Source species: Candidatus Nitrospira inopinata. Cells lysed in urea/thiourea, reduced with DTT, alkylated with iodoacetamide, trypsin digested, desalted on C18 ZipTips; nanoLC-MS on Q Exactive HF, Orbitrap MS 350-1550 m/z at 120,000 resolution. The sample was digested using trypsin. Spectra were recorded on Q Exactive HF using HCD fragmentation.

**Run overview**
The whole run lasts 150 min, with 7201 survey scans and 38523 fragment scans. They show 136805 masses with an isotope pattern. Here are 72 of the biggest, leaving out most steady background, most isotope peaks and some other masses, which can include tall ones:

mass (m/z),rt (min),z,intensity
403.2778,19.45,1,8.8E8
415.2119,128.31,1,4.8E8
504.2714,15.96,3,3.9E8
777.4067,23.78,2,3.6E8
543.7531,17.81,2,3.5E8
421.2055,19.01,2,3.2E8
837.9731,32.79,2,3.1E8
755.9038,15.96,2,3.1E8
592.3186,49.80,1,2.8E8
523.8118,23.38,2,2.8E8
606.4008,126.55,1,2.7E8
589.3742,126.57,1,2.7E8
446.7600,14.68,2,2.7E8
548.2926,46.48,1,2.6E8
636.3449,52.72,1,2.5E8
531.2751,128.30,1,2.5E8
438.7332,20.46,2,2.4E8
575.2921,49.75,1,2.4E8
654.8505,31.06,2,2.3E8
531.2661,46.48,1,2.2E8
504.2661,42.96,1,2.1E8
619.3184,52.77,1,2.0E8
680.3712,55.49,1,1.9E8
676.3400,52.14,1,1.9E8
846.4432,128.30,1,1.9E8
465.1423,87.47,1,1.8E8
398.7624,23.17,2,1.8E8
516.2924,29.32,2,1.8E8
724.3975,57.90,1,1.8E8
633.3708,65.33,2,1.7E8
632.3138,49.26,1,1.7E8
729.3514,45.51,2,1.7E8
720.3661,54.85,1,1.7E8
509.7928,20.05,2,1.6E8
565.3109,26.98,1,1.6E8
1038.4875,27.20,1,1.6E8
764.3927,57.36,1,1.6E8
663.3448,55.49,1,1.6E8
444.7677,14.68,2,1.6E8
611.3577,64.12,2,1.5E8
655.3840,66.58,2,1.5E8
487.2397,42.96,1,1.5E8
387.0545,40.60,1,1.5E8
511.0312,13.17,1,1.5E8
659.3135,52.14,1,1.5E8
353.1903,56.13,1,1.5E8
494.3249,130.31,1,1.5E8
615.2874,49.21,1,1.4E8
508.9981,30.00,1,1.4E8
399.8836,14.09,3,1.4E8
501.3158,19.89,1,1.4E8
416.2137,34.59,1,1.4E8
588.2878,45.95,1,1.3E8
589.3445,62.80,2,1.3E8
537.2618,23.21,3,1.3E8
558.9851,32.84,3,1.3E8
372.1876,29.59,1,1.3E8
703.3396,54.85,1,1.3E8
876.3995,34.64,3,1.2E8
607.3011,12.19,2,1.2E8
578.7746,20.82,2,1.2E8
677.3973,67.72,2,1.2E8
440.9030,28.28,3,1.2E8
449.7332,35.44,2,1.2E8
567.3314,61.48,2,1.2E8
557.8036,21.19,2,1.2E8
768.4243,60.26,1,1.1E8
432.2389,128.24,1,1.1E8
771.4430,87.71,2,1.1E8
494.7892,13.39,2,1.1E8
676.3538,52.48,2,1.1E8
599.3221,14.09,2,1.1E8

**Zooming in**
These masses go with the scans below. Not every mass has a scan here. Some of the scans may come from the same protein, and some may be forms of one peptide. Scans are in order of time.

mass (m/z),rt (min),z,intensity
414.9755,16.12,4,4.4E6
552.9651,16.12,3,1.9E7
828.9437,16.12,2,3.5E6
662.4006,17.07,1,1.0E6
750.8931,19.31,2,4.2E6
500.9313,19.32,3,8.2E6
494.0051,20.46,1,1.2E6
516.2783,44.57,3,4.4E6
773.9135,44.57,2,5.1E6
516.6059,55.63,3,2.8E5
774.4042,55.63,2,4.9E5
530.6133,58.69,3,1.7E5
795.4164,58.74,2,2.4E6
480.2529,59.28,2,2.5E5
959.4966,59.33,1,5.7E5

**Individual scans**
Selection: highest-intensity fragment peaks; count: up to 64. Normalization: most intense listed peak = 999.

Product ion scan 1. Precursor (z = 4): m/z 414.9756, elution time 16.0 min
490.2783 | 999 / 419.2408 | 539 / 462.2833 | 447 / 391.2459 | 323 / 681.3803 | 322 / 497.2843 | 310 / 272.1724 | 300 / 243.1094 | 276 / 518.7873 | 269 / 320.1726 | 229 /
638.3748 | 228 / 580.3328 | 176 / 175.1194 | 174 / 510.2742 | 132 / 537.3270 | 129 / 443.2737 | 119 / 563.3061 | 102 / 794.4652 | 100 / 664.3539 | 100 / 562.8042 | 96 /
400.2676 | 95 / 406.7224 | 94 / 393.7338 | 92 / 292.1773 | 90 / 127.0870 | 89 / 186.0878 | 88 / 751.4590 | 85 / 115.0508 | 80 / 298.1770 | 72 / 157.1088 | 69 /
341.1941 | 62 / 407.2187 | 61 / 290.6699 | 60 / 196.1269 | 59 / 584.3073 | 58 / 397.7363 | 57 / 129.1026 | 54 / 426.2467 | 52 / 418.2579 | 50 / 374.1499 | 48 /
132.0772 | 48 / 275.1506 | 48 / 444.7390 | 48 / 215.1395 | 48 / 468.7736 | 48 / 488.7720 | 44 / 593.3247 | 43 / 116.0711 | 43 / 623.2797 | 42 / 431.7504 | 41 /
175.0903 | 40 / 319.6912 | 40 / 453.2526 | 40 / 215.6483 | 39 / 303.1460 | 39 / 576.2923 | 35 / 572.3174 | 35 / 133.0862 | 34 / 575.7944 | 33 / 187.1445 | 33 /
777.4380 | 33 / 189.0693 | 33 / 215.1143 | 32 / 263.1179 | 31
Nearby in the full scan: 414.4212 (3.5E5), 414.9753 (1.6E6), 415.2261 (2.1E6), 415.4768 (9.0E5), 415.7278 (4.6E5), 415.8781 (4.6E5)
Proposed peptide: RYVAMGGQITHK(carb)PR (fairly high, 90%)
From: Putative Nitrite oxidoreductase, cytochrome c containing membrane subunit (NITINOP_3335, A0A0S4KV82, Candidatus Nitrospira)
Labelled peaks: 115.05 is internal GG; 157.11 is y1-18; 175.12 is y1; 186.09 is internal GQ; 187.14 is internal IT-28; 189.07 is internal MG; 215.14 is internal IT; 243.11 is internal GGQ; 272.17 is y2; 290.67 is y4^2+; 292.18 is a2; 303.15 is b2-17; 320.17 is b2; 341.19 is y5^2+; 374.15 is internal MGGQ; 391.25 is a3; 397.74 is y6^2+; 419.24 is b3; 426.25 is y3-17; 443.27 is y3; 453.25 is y7-17^2+; 462.28 is a4; 490.28 is b4; 510.27 is y9-17^2+; 518.79 is y9^2+; 563.31 is y4-17; 575.79 is y10-17^2+; 576.29 is y10-17^2+ M+1; 580.33 is y4; 584.31 is y10^2+; 664.35 is y5-17; 681.38 is y5; 777.44 is y6-17; 794.47 is y6

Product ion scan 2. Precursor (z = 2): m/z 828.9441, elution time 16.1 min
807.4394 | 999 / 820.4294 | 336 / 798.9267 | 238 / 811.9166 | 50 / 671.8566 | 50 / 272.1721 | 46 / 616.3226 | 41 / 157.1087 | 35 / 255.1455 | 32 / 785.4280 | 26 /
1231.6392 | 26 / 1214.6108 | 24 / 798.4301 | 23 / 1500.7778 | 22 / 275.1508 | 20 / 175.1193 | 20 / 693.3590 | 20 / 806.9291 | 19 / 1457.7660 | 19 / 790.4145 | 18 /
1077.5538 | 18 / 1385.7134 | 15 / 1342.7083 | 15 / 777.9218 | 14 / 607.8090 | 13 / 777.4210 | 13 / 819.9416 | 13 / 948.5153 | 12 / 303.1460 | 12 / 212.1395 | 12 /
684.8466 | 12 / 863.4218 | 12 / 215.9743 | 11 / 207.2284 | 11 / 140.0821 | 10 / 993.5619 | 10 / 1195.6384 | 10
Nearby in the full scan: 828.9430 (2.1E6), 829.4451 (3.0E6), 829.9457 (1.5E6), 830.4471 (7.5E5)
Proposed peptide: RYVAMGGQITHK(carb)PR (low, 40%) or anything else (low, 60%)
From: Putative Nitrite oxidoreductase, cytochrome c containing membrane subunit (NITINOP_3335, A0A0S4KV82, Candidatus Nitrospira), if the peptide is right
Labelled peaks: 157.11 is y1-18; 175.12 is y1; 255.15 is y2-17; 272.17 is y2; 303.15 is b2-17; 607.81 is b11^2+; 684.85 is b12-17^2+; 693.36 is b12^2+; 819.94 is precursor-18^2+; 820.43 is precursor-17^2+; 863.42 is b8; 1077.55 is b10; 1214.61 is b11; 1385.71 is b12; 1500.78 is y13

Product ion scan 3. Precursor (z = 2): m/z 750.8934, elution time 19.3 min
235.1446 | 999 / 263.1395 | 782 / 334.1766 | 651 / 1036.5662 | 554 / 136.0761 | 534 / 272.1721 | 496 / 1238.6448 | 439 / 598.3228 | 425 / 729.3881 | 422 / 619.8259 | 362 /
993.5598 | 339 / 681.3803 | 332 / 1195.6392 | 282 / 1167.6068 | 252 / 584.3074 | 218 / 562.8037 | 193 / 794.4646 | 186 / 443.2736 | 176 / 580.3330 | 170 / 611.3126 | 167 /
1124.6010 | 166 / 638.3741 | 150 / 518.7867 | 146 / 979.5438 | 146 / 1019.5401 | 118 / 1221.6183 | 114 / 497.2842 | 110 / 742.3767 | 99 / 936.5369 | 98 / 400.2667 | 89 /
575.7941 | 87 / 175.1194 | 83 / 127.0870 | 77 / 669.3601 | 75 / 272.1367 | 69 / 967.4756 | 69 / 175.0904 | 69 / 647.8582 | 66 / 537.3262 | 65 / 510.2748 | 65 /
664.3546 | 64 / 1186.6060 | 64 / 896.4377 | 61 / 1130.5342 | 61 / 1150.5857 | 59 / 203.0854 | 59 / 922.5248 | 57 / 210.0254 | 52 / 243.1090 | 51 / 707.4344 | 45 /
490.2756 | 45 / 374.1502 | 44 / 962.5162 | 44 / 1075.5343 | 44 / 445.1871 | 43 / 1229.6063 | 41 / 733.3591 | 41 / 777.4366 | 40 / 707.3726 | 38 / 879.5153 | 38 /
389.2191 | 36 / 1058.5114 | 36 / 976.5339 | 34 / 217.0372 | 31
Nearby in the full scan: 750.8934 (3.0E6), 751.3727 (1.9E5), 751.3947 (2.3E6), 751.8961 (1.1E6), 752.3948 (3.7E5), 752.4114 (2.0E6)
Relative to scan 1, this peptide measures about 156.10 Da lighter. Shared peaks include that scan's y1, y2, y3, y4, y5, y6, y9^2+ and y10^2+. Shifted by that mass: that scan's b3 to 263.14 (b2 here), b4 to 334.18 (b3 here).
Proposed peptide: YVAMGGQITHK(carb)PR (fairly high, 90%)
From: Putative Nitrite oxidoreductase, cytochrome c containing membrane subunit (NITINOP_3335, A0A0S4KV82, Candidatus Nitrospira)
Labelled peaks: 136.08 is imm. Y; 175.09 is internal AM-28; 175.12 is y1; 203.09 is internal AM; 235.14 is a2; 243.11 is internal GGQ; 263.14 is b2; 272.17 is y2; 334.18 is b3; 374.15 is internal MGGQ; 389.22 is y6-17^2+; 443.27 is y3; 490.28 is y8^2+; 510.27 is y9-17^2+; 518.79 is y9^2+; 575.79 is y10-17^2+; 580.33 is y4; 584.31 is y10^2+; 611.31 is y11-17^2+; 619.83 is y11^2+; 664.35 is y5-17; 669.36 is y12^2+; 681.38 is y5; 742.38 is precursor-17^2+; 777.44 is y6-17; 794.46 is y6; 922.52 is y7; 962.52 is y8-17; 979.54 is y8; 1019.54 is y9-17; 1036.57 is y9; 1058.51 is b10; 1150.59 is y10-17; 1167.61 is y10; 1221.62 is y11-17; 1229.61 is b11; 1238.64 is y11

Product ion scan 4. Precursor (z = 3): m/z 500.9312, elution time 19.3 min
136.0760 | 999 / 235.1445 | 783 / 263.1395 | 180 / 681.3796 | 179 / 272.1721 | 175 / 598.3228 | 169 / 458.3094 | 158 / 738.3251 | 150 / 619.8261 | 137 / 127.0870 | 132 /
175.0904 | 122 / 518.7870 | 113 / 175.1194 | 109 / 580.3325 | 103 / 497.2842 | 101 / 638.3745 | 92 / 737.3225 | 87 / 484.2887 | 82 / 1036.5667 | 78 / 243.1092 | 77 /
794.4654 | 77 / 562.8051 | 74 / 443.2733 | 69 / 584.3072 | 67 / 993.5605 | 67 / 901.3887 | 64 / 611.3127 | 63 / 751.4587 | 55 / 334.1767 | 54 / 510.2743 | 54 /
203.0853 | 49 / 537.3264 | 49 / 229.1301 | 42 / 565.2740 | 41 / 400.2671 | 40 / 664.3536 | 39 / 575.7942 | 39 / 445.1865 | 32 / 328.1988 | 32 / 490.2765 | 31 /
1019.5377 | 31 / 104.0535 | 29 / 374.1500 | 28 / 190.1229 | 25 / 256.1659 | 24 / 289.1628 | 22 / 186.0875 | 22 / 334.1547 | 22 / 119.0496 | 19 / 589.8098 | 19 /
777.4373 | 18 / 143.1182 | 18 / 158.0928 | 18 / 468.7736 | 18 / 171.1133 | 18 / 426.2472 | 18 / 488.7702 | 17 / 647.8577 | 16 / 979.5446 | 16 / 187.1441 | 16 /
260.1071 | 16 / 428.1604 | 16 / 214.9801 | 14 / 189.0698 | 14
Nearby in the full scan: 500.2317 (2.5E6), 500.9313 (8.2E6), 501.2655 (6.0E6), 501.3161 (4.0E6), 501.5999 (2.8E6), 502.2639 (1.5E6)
The same neutral mass as scan 3, at another charge and at about the same time. Recurring here: that scan's y5, y6, y8, y8^2+, y9, y9^2+, y10^2+ and y11^2+.
Proposed peptide: YVAMGGQITHK(carb)PR (fairly high, 90%)
From: Putative Nitrite oxidoreductase, cytochrome c containing membrane subunit (NITINOP_3335, A0A0S4KV82, Candidatus Nitrospira)
Labelled peaks: 104.05 is imm. M; 136.08 is imm. Y; 143.12 is internal VA-28; 158.09 is y1-17; 171.11 is internal VA; 175.09 is internal AM-28; 175.12 is y1; 186.09 is internal GQ; 189.07 is internal MG; 203.09 is internal AM; 235.14 is a2; 243.11 is internal GGQ; 260.11 is internal AMG; 263.14 is b2; 272.17 is y2; 334.18 is b3; 374.15 is internal MGGQ; 426.25 is y3-17; 443.27 is y3; 490.28 is y8^2+; 510.27 is y9-17^2+; 518.79 is y9^2+; 575.79 is y10-17^2+; 580.33 is y4; 584.31 is y10^2+; 611.31 is y11-17^2+; 619.83 is y11^2+; 664.35 is y5-17; 681.38 is y5; 777.44 is y6-17; 794.47 is y6; 979.54 is y8; 1019.54 is y9-17; 1036.57 is y9

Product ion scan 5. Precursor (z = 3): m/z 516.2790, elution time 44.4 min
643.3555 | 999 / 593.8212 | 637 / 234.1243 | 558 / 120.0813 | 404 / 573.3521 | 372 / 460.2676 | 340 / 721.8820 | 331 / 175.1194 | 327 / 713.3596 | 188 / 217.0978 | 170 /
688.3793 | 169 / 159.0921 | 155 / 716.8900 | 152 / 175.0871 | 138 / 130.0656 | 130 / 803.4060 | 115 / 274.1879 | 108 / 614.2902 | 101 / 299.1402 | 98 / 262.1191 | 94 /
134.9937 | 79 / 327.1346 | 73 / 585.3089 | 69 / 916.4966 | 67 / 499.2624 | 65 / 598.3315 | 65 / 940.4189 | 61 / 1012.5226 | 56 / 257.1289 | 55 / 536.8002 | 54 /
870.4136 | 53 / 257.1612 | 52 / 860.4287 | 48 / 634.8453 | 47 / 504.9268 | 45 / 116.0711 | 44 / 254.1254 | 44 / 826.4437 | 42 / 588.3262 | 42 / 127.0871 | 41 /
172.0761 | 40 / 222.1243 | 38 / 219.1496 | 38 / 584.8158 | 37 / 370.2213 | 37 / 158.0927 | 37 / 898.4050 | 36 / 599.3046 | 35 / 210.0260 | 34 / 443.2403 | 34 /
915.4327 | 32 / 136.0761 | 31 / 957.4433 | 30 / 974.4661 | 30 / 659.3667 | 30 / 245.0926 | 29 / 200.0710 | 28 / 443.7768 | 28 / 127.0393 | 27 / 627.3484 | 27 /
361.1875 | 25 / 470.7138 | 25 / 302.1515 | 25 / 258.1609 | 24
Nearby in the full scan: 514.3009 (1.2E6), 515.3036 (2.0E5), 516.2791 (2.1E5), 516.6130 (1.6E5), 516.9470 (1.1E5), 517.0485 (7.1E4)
Proposed peptide: NFVNRIDDIWVR (high, 99%)
From: Putative Nitrite oxidoreductase, cytochrome c containing membrane subunit (NITINOP_3335, A0A0S4KV82, Candidatus Nitrospira)
Labelled peaks: 120.08 is imm. F; 158.09 is y1-17; 159.09 is imm. W; 175.12 is y1; 222.12 is y3-17^2+; 234.12 is a2; 245.09 is b2-17; 257.16 is y2-17; 262.12 is b2; 274.19 is y2; 361.19 is b3; 370.22 is internal VNR; 443.24 is y3-17; 460.27 is y3; 499.26 is internal NRID; 536.80 is y8^2+; 573.35 is y4; 584.82 is y9-18^2+; 585.31 is y9-17^2+; 593.82 is y9^2+; 634.85 is y10-17^2+; 643.36 is y10^2+; 688.38 is y5; 716.89 is y11^2+; 803.41 is y6; 916.50 is y7; 957.44 is b8-17; 974.47 is b8

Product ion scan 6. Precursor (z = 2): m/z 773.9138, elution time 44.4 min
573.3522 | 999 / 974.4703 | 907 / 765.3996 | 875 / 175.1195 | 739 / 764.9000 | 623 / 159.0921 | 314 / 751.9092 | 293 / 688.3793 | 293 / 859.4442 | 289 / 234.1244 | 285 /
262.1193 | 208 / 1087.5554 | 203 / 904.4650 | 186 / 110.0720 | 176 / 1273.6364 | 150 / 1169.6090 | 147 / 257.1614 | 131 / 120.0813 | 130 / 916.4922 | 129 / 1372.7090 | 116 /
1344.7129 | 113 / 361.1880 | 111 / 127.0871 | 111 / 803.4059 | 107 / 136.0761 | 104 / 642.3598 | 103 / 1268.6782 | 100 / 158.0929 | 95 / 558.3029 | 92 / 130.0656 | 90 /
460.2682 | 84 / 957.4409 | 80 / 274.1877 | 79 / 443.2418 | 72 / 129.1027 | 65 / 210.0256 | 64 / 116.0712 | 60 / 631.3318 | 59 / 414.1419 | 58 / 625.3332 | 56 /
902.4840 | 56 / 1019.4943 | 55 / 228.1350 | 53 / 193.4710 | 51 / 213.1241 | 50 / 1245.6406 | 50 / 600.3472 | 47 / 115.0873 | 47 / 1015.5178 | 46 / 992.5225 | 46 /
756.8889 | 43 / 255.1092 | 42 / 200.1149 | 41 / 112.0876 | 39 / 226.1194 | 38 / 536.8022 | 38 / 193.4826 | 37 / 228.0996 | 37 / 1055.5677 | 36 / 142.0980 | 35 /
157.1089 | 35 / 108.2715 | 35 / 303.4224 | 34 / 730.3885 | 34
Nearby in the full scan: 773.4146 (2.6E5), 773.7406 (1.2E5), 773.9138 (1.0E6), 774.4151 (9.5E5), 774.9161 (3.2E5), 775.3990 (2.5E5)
The same neutral mass as scan 5, in a different charge state and at about the same time. Shared peaks include that scan's y1, y2, y3, y4, y5, y6, y7 and y8^2+.
Proposed peptide: NFVNRIDDIWVR (high, 99%)
From: Putative Nitrite oxidoreductase, cytochrome c containing membrane subunit (NITINOP_3335, A0A0S4KV82, Candidatus Nitrospira)
Labelled peaks: 112.09 is imm. R-17; 120.08 is imm. F; 157.11 is y1-18; 158.09 is y1-17; 159.09 is imm. W; 175.12 is y1; 234.12 is a2; 257.16 is y2-17; 262.12 is b2; 274.19 is y2; 361.19 is b3; 443.24 is y3-17; 460.27 is y3; 536.80 is y8^2+; 573.35 is y4; 631.33 is b5; 688.38 is y5; 764.90 is precursor-18^2+; 765.40 is precursor-17^2+; 803.41 is y6; 859.44 is b7; 916.49 is y7; 957.44 is b8-17; 974.47 is b8; 1055.57 is y8-17; 1087.56 is b9; 1169.61 is y9-17; 1245.64 is a10; 1268.68 is y10-17; 1273.64 is b10; 1344.71 is a11; 1372.71 is b11

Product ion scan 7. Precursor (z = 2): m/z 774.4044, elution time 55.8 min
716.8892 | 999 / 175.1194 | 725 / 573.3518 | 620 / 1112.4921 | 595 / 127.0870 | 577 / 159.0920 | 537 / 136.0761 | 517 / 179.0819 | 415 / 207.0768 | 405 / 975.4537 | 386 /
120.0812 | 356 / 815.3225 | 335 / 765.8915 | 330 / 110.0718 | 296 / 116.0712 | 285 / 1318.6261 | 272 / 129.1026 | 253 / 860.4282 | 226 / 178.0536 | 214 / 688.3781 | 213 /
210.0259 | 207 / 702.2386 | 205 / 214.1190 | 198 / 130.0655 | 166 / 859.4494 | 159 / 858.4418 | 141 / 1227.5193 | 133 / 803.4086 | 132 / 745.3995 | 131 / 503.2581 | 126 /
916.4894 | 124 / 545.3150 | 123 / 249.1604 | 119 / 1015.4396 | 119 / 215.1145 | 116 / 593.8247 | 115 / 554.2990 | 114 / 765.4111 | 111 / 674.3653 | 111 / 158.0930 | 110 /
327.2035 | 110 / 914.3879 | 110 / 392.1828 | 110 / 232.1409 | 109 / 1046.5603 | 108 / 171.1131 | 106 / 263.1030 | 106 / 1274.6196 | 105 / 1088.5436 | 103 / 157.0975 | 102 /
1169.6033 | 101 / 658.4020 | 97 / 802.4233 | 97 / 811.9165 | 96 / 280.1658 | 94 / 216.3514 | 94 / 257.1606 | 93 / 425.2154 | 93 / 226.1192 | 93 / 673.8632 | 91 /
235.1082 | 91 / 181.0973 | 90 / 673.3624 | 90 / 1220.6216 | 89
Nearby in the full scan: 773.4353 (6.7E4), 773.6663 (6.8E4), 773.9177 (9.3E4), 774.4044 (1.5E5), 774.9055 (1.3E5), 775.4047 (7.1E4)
Against scan 5, the neutral mass is about 0.98 Da heavier. Recurring here: that scan's y1, y4, y5, y6, y7, y9^2+ and y11^2+. Shifted by that mass: that scan's b2 to 263.10, b8 to 975.45.
Proposed peptide: N(deam)FVNRIDDIWVR (high, 99%)
From: Putative Nitrite oxidoreductase, cytochrome c containing membrane subunit (NITINOP_3335, A0A0S4KV82, Candidatus Nitrospira)
Labelled peaks: 120.08 is imm. F; 158.09 is y1-17; 159.09 is imm. W; 175.12 is y1; 214.12 is internal VN; 235.11 is a2; 257.16 is y2-17; 263.10 is b2; 573.35 is y4; 593.82 is y9^2+; 688.38 is y5; 716.89 is y11^2+; 745.40 is b6; 765.89 is precursor-17^2+; 803.41 is y6; 860.43 is b7; 916.49 is y7; 975.45 is b8; 1088.54 is b9; 1169.60 is y9-17; 1274.62 is b10

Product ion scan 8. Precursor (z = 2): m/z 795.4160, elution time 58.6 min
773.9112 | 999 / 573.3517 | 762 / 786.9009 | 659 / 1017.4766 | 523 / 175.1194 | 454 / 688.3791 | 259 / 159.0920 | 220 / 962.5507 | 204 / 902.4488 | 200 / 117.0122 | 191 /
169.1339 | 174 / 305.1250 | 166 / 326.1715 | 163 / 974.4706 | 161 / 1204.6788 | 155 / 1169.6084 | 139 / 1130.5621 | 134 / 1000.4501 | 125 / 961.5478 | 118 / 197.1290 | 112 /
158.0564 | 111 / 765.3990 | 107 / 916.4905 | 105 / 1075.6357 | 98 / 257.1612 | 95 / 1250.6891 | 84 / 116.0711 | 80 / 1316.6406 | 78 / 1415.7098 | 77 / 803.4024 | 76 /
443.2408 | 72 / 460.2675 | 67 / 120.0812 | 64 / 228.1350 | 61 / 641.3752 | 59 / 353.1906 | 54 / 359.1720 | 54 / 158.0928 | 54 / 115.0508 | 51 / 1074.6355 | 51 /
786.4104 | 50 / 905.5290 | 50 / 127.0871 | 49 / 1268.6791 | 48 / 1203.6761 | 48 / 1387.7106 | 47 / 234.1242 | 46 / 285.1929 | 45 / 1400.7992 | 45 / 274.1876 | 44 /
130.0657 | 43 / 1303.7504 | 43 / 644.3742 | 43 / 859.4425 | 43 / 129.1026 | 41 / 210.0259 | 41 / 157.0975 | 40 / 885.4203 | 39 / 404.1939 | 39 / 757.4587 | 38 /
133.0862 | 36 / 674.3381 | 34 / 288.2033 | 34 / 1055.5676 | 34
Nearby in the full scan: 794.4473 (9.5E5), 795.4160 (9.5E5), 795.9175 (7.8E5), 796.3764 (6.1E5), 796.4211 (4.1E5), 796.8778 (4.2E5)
Relative to scan 5, the neutral mass is about 43.00 Da heavier. The peaks in common include that scan's y1, y2, y3, y4, y5, y6 and y7. Moved by the same mass: that scan's b2 to 305.13, b3 to 404.19, b8 to 1017.48.
Proposed peptide: (carb)-NFVNRIDDIWVR (fairly high, 85%) or anything else (very low, 15%)
From: Putative Nitrite oxidoreductase, cytochrome c containing membrane subunit (NITINOP_3335, A0A0S4KV82, Candidatus Nitrospira)
Labelled peaks: 120.08 is imm. F; 158.06 is b1; 158.09 is y1-17; 159.09 is imm. W; 175.12 is y1; 257.16 is y2-17; 274.19 is y2; 305.13 is b2; 404.19 is b3; 443.24 is y3-17; 460.27 is y3; 573.35 is y4; 674.34 is b5; 688.38 is y5; 786.41 is precursor-18^2+; 786.90 is precursor-17^2+; 803.40 is y6; 885.42 is b7-17; 902.45 is b7; 916.49 is y7; 1000.45 is b8-17; 1017.48 is b8; 1055.57 is y8-17; 1130.56 is b9; 1169.61 is y9-17; 1268.68 is y10-17; 1316.64 is b10; 1387.71 is a11; 1415.71 is b11

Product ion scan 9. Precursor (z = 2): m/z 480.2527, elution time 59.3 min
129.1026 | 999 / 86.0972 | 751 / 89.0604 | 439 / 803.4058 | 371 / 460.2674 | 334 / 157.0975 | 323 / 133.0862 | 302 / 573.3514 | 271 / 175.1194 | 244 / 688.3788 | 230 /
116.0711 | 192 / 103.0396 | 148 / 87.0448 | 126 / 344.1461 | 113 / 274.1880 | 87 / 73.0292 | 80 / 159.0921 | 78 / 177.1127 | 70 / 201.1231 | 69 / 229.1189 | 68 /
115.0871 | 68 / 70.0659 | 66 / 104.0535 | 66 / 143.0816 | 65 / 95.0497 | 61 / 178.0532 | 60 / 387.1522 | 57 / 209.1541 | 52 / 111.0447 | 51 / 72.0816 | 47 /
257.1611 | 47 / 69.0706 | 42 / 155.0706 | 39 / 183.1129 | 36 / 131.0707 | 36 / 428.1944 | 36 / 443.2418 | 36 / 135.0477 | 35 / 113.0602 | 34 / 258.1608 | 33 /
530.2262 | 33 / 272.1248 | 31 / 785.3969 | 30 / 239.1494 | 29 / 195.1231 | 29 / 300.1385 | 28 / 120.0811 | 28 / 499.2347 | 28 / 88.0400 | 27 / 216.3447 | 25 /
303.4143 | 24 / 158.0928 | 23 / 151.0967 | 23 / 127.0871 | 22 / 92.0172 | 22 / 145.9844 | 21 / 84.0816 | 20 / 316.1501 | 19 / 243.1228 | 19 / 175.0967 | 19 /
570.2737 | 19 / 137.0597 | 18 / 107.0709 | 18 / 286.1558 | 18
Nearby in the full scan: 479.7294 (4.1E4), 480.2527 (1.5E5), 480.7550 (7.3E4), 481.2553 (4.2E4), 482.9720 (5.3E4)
Against scan 8, the neutral mass is about 630.33 Da lighter. Recurring here: scan 8's y1, y2, y3, y4, y5 and y6. Moved by the same mass: that scan's b7 to 272.12 (b2 here), b8 to 387.15 (b3 here).
Proposed peptide: (carb)-IDDIWVR (fairly high, 90%)
From: Putative Nitrite oxidoreductase, cytochrome c containing membrane subunit (NITINOP_3335, A0A0S4KV82, Candidatus Nitrospira)
Labelled peaks: 72.08 is imm. V; 86.10 is imm. L/I; 88.04 is imm. D; 129.10 is a1; 157.10 is b1; 158.09 is y1-17; 159.09 is imm. W; 175.12 is y1; 201.12 is internal DI-28; 229.12 is internal DI; 257.16 is y2-17; 258.16 is internal WV-28; 272.12 is b2; 274.19 is y2; 286.16 is internal WV; 344.15 is internal DDI; 387.15 is b3; 443.24 is y3-17; 460.27 is y3; 530.23 is internal DDIW; 573.35 is y4; 688.38 is y5; 803.41 is y6

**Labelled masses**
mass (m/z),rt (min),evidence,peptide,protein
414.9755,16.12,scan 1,RYVAMGGQITHK(carb)PR,"Putative Nitrite oxidoreductase, cytochrome c containing membrane subunit (A0A0S4KV82)"
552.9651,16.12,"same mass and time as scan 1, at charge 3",RYVAMGGQITHK(carb)PR,"Putative Nitrite oxidoreductase, cytochrome c containing membrane subunit (A0A0S4KV82)"
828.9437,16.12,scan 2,RYVAMGGQITHK(carb)PR (only a guess),"Putative Nitrite oxidoreductase, cytochrome c containing membrane subunit (A0A0S4KV82), if the peptide is right"
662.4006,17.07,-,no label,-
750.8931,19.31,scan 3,YVAMGGQITHK(carb)PR,"Putative Nitrite oxidoreductase, cytochrome c containing membrane subunit (A0A0S4KV82)"
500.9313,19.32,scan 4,YVAMGGQITHK(carb)PR,"Putative Nitrite oxidoreductase, cytochrome c containing membrane subunit (A0A0S4KV82)"
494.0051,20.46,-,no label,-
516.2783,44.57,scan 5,NFVNRIDDIWVR,"Putative Nitrite oxidoreductase, cytochrome c containing membrane subunit (A0A0S4KV82)"
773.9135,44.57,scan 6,NFVNRIDDIWVR,"Putative Nitrite oxidoreductase, cytochrome c containing membrane subunit (A0A0S4KV82)"
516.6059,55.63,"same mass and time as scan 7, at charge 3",N(deam)FVNRIDDIWVR,"Putative Nitrite oxidoreductase, cytochrome c containing membrane subunit (A0A0S4KV82)"
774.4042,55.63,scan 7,N(deam)FVNRIDDIWVR,"Putative Nitrite oxidoreductase, cytochrome c containing membrane subunit (A0A0S4KV82)"
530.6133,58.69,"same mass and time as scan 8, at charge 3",(carb)-NFVNRIDDIWVR,"Putative Nitrite oxidoreductase, cytochrome c containing membrane subunit (A0A0S4KV82)"
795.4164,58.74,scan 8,(carb)-NFVNRIDDIWVR,"Putative Nitrite oxidoreductase, cytochrome c containing membrane subunit (A0A0S4KV82)"
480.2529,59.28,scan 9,(carb)-IDDIWVR,"Putative Nitrite oxidoreductase, cytochrome c containing membrane subunit (A0A0S4KV82)"
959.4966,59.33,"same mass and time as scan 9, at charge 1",(carb)-IDDIWVR,"Putative Nitrite oxidoreductase, cytochrome c containing membrane subunit (A0A0S4KV82)"

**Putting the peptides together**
- Scans 1, 3, 4, 5, 6, 7, 8 and 9: 4 peptides of Putative Nitrite oxidoreductase, cytochrome c containing membrane subunit (NITINOP_3335, A0A0S4KV82, Candidatus Nitrospira). These scans cover residues 333-358 of its 591 residues. Scan 2 may belong here too.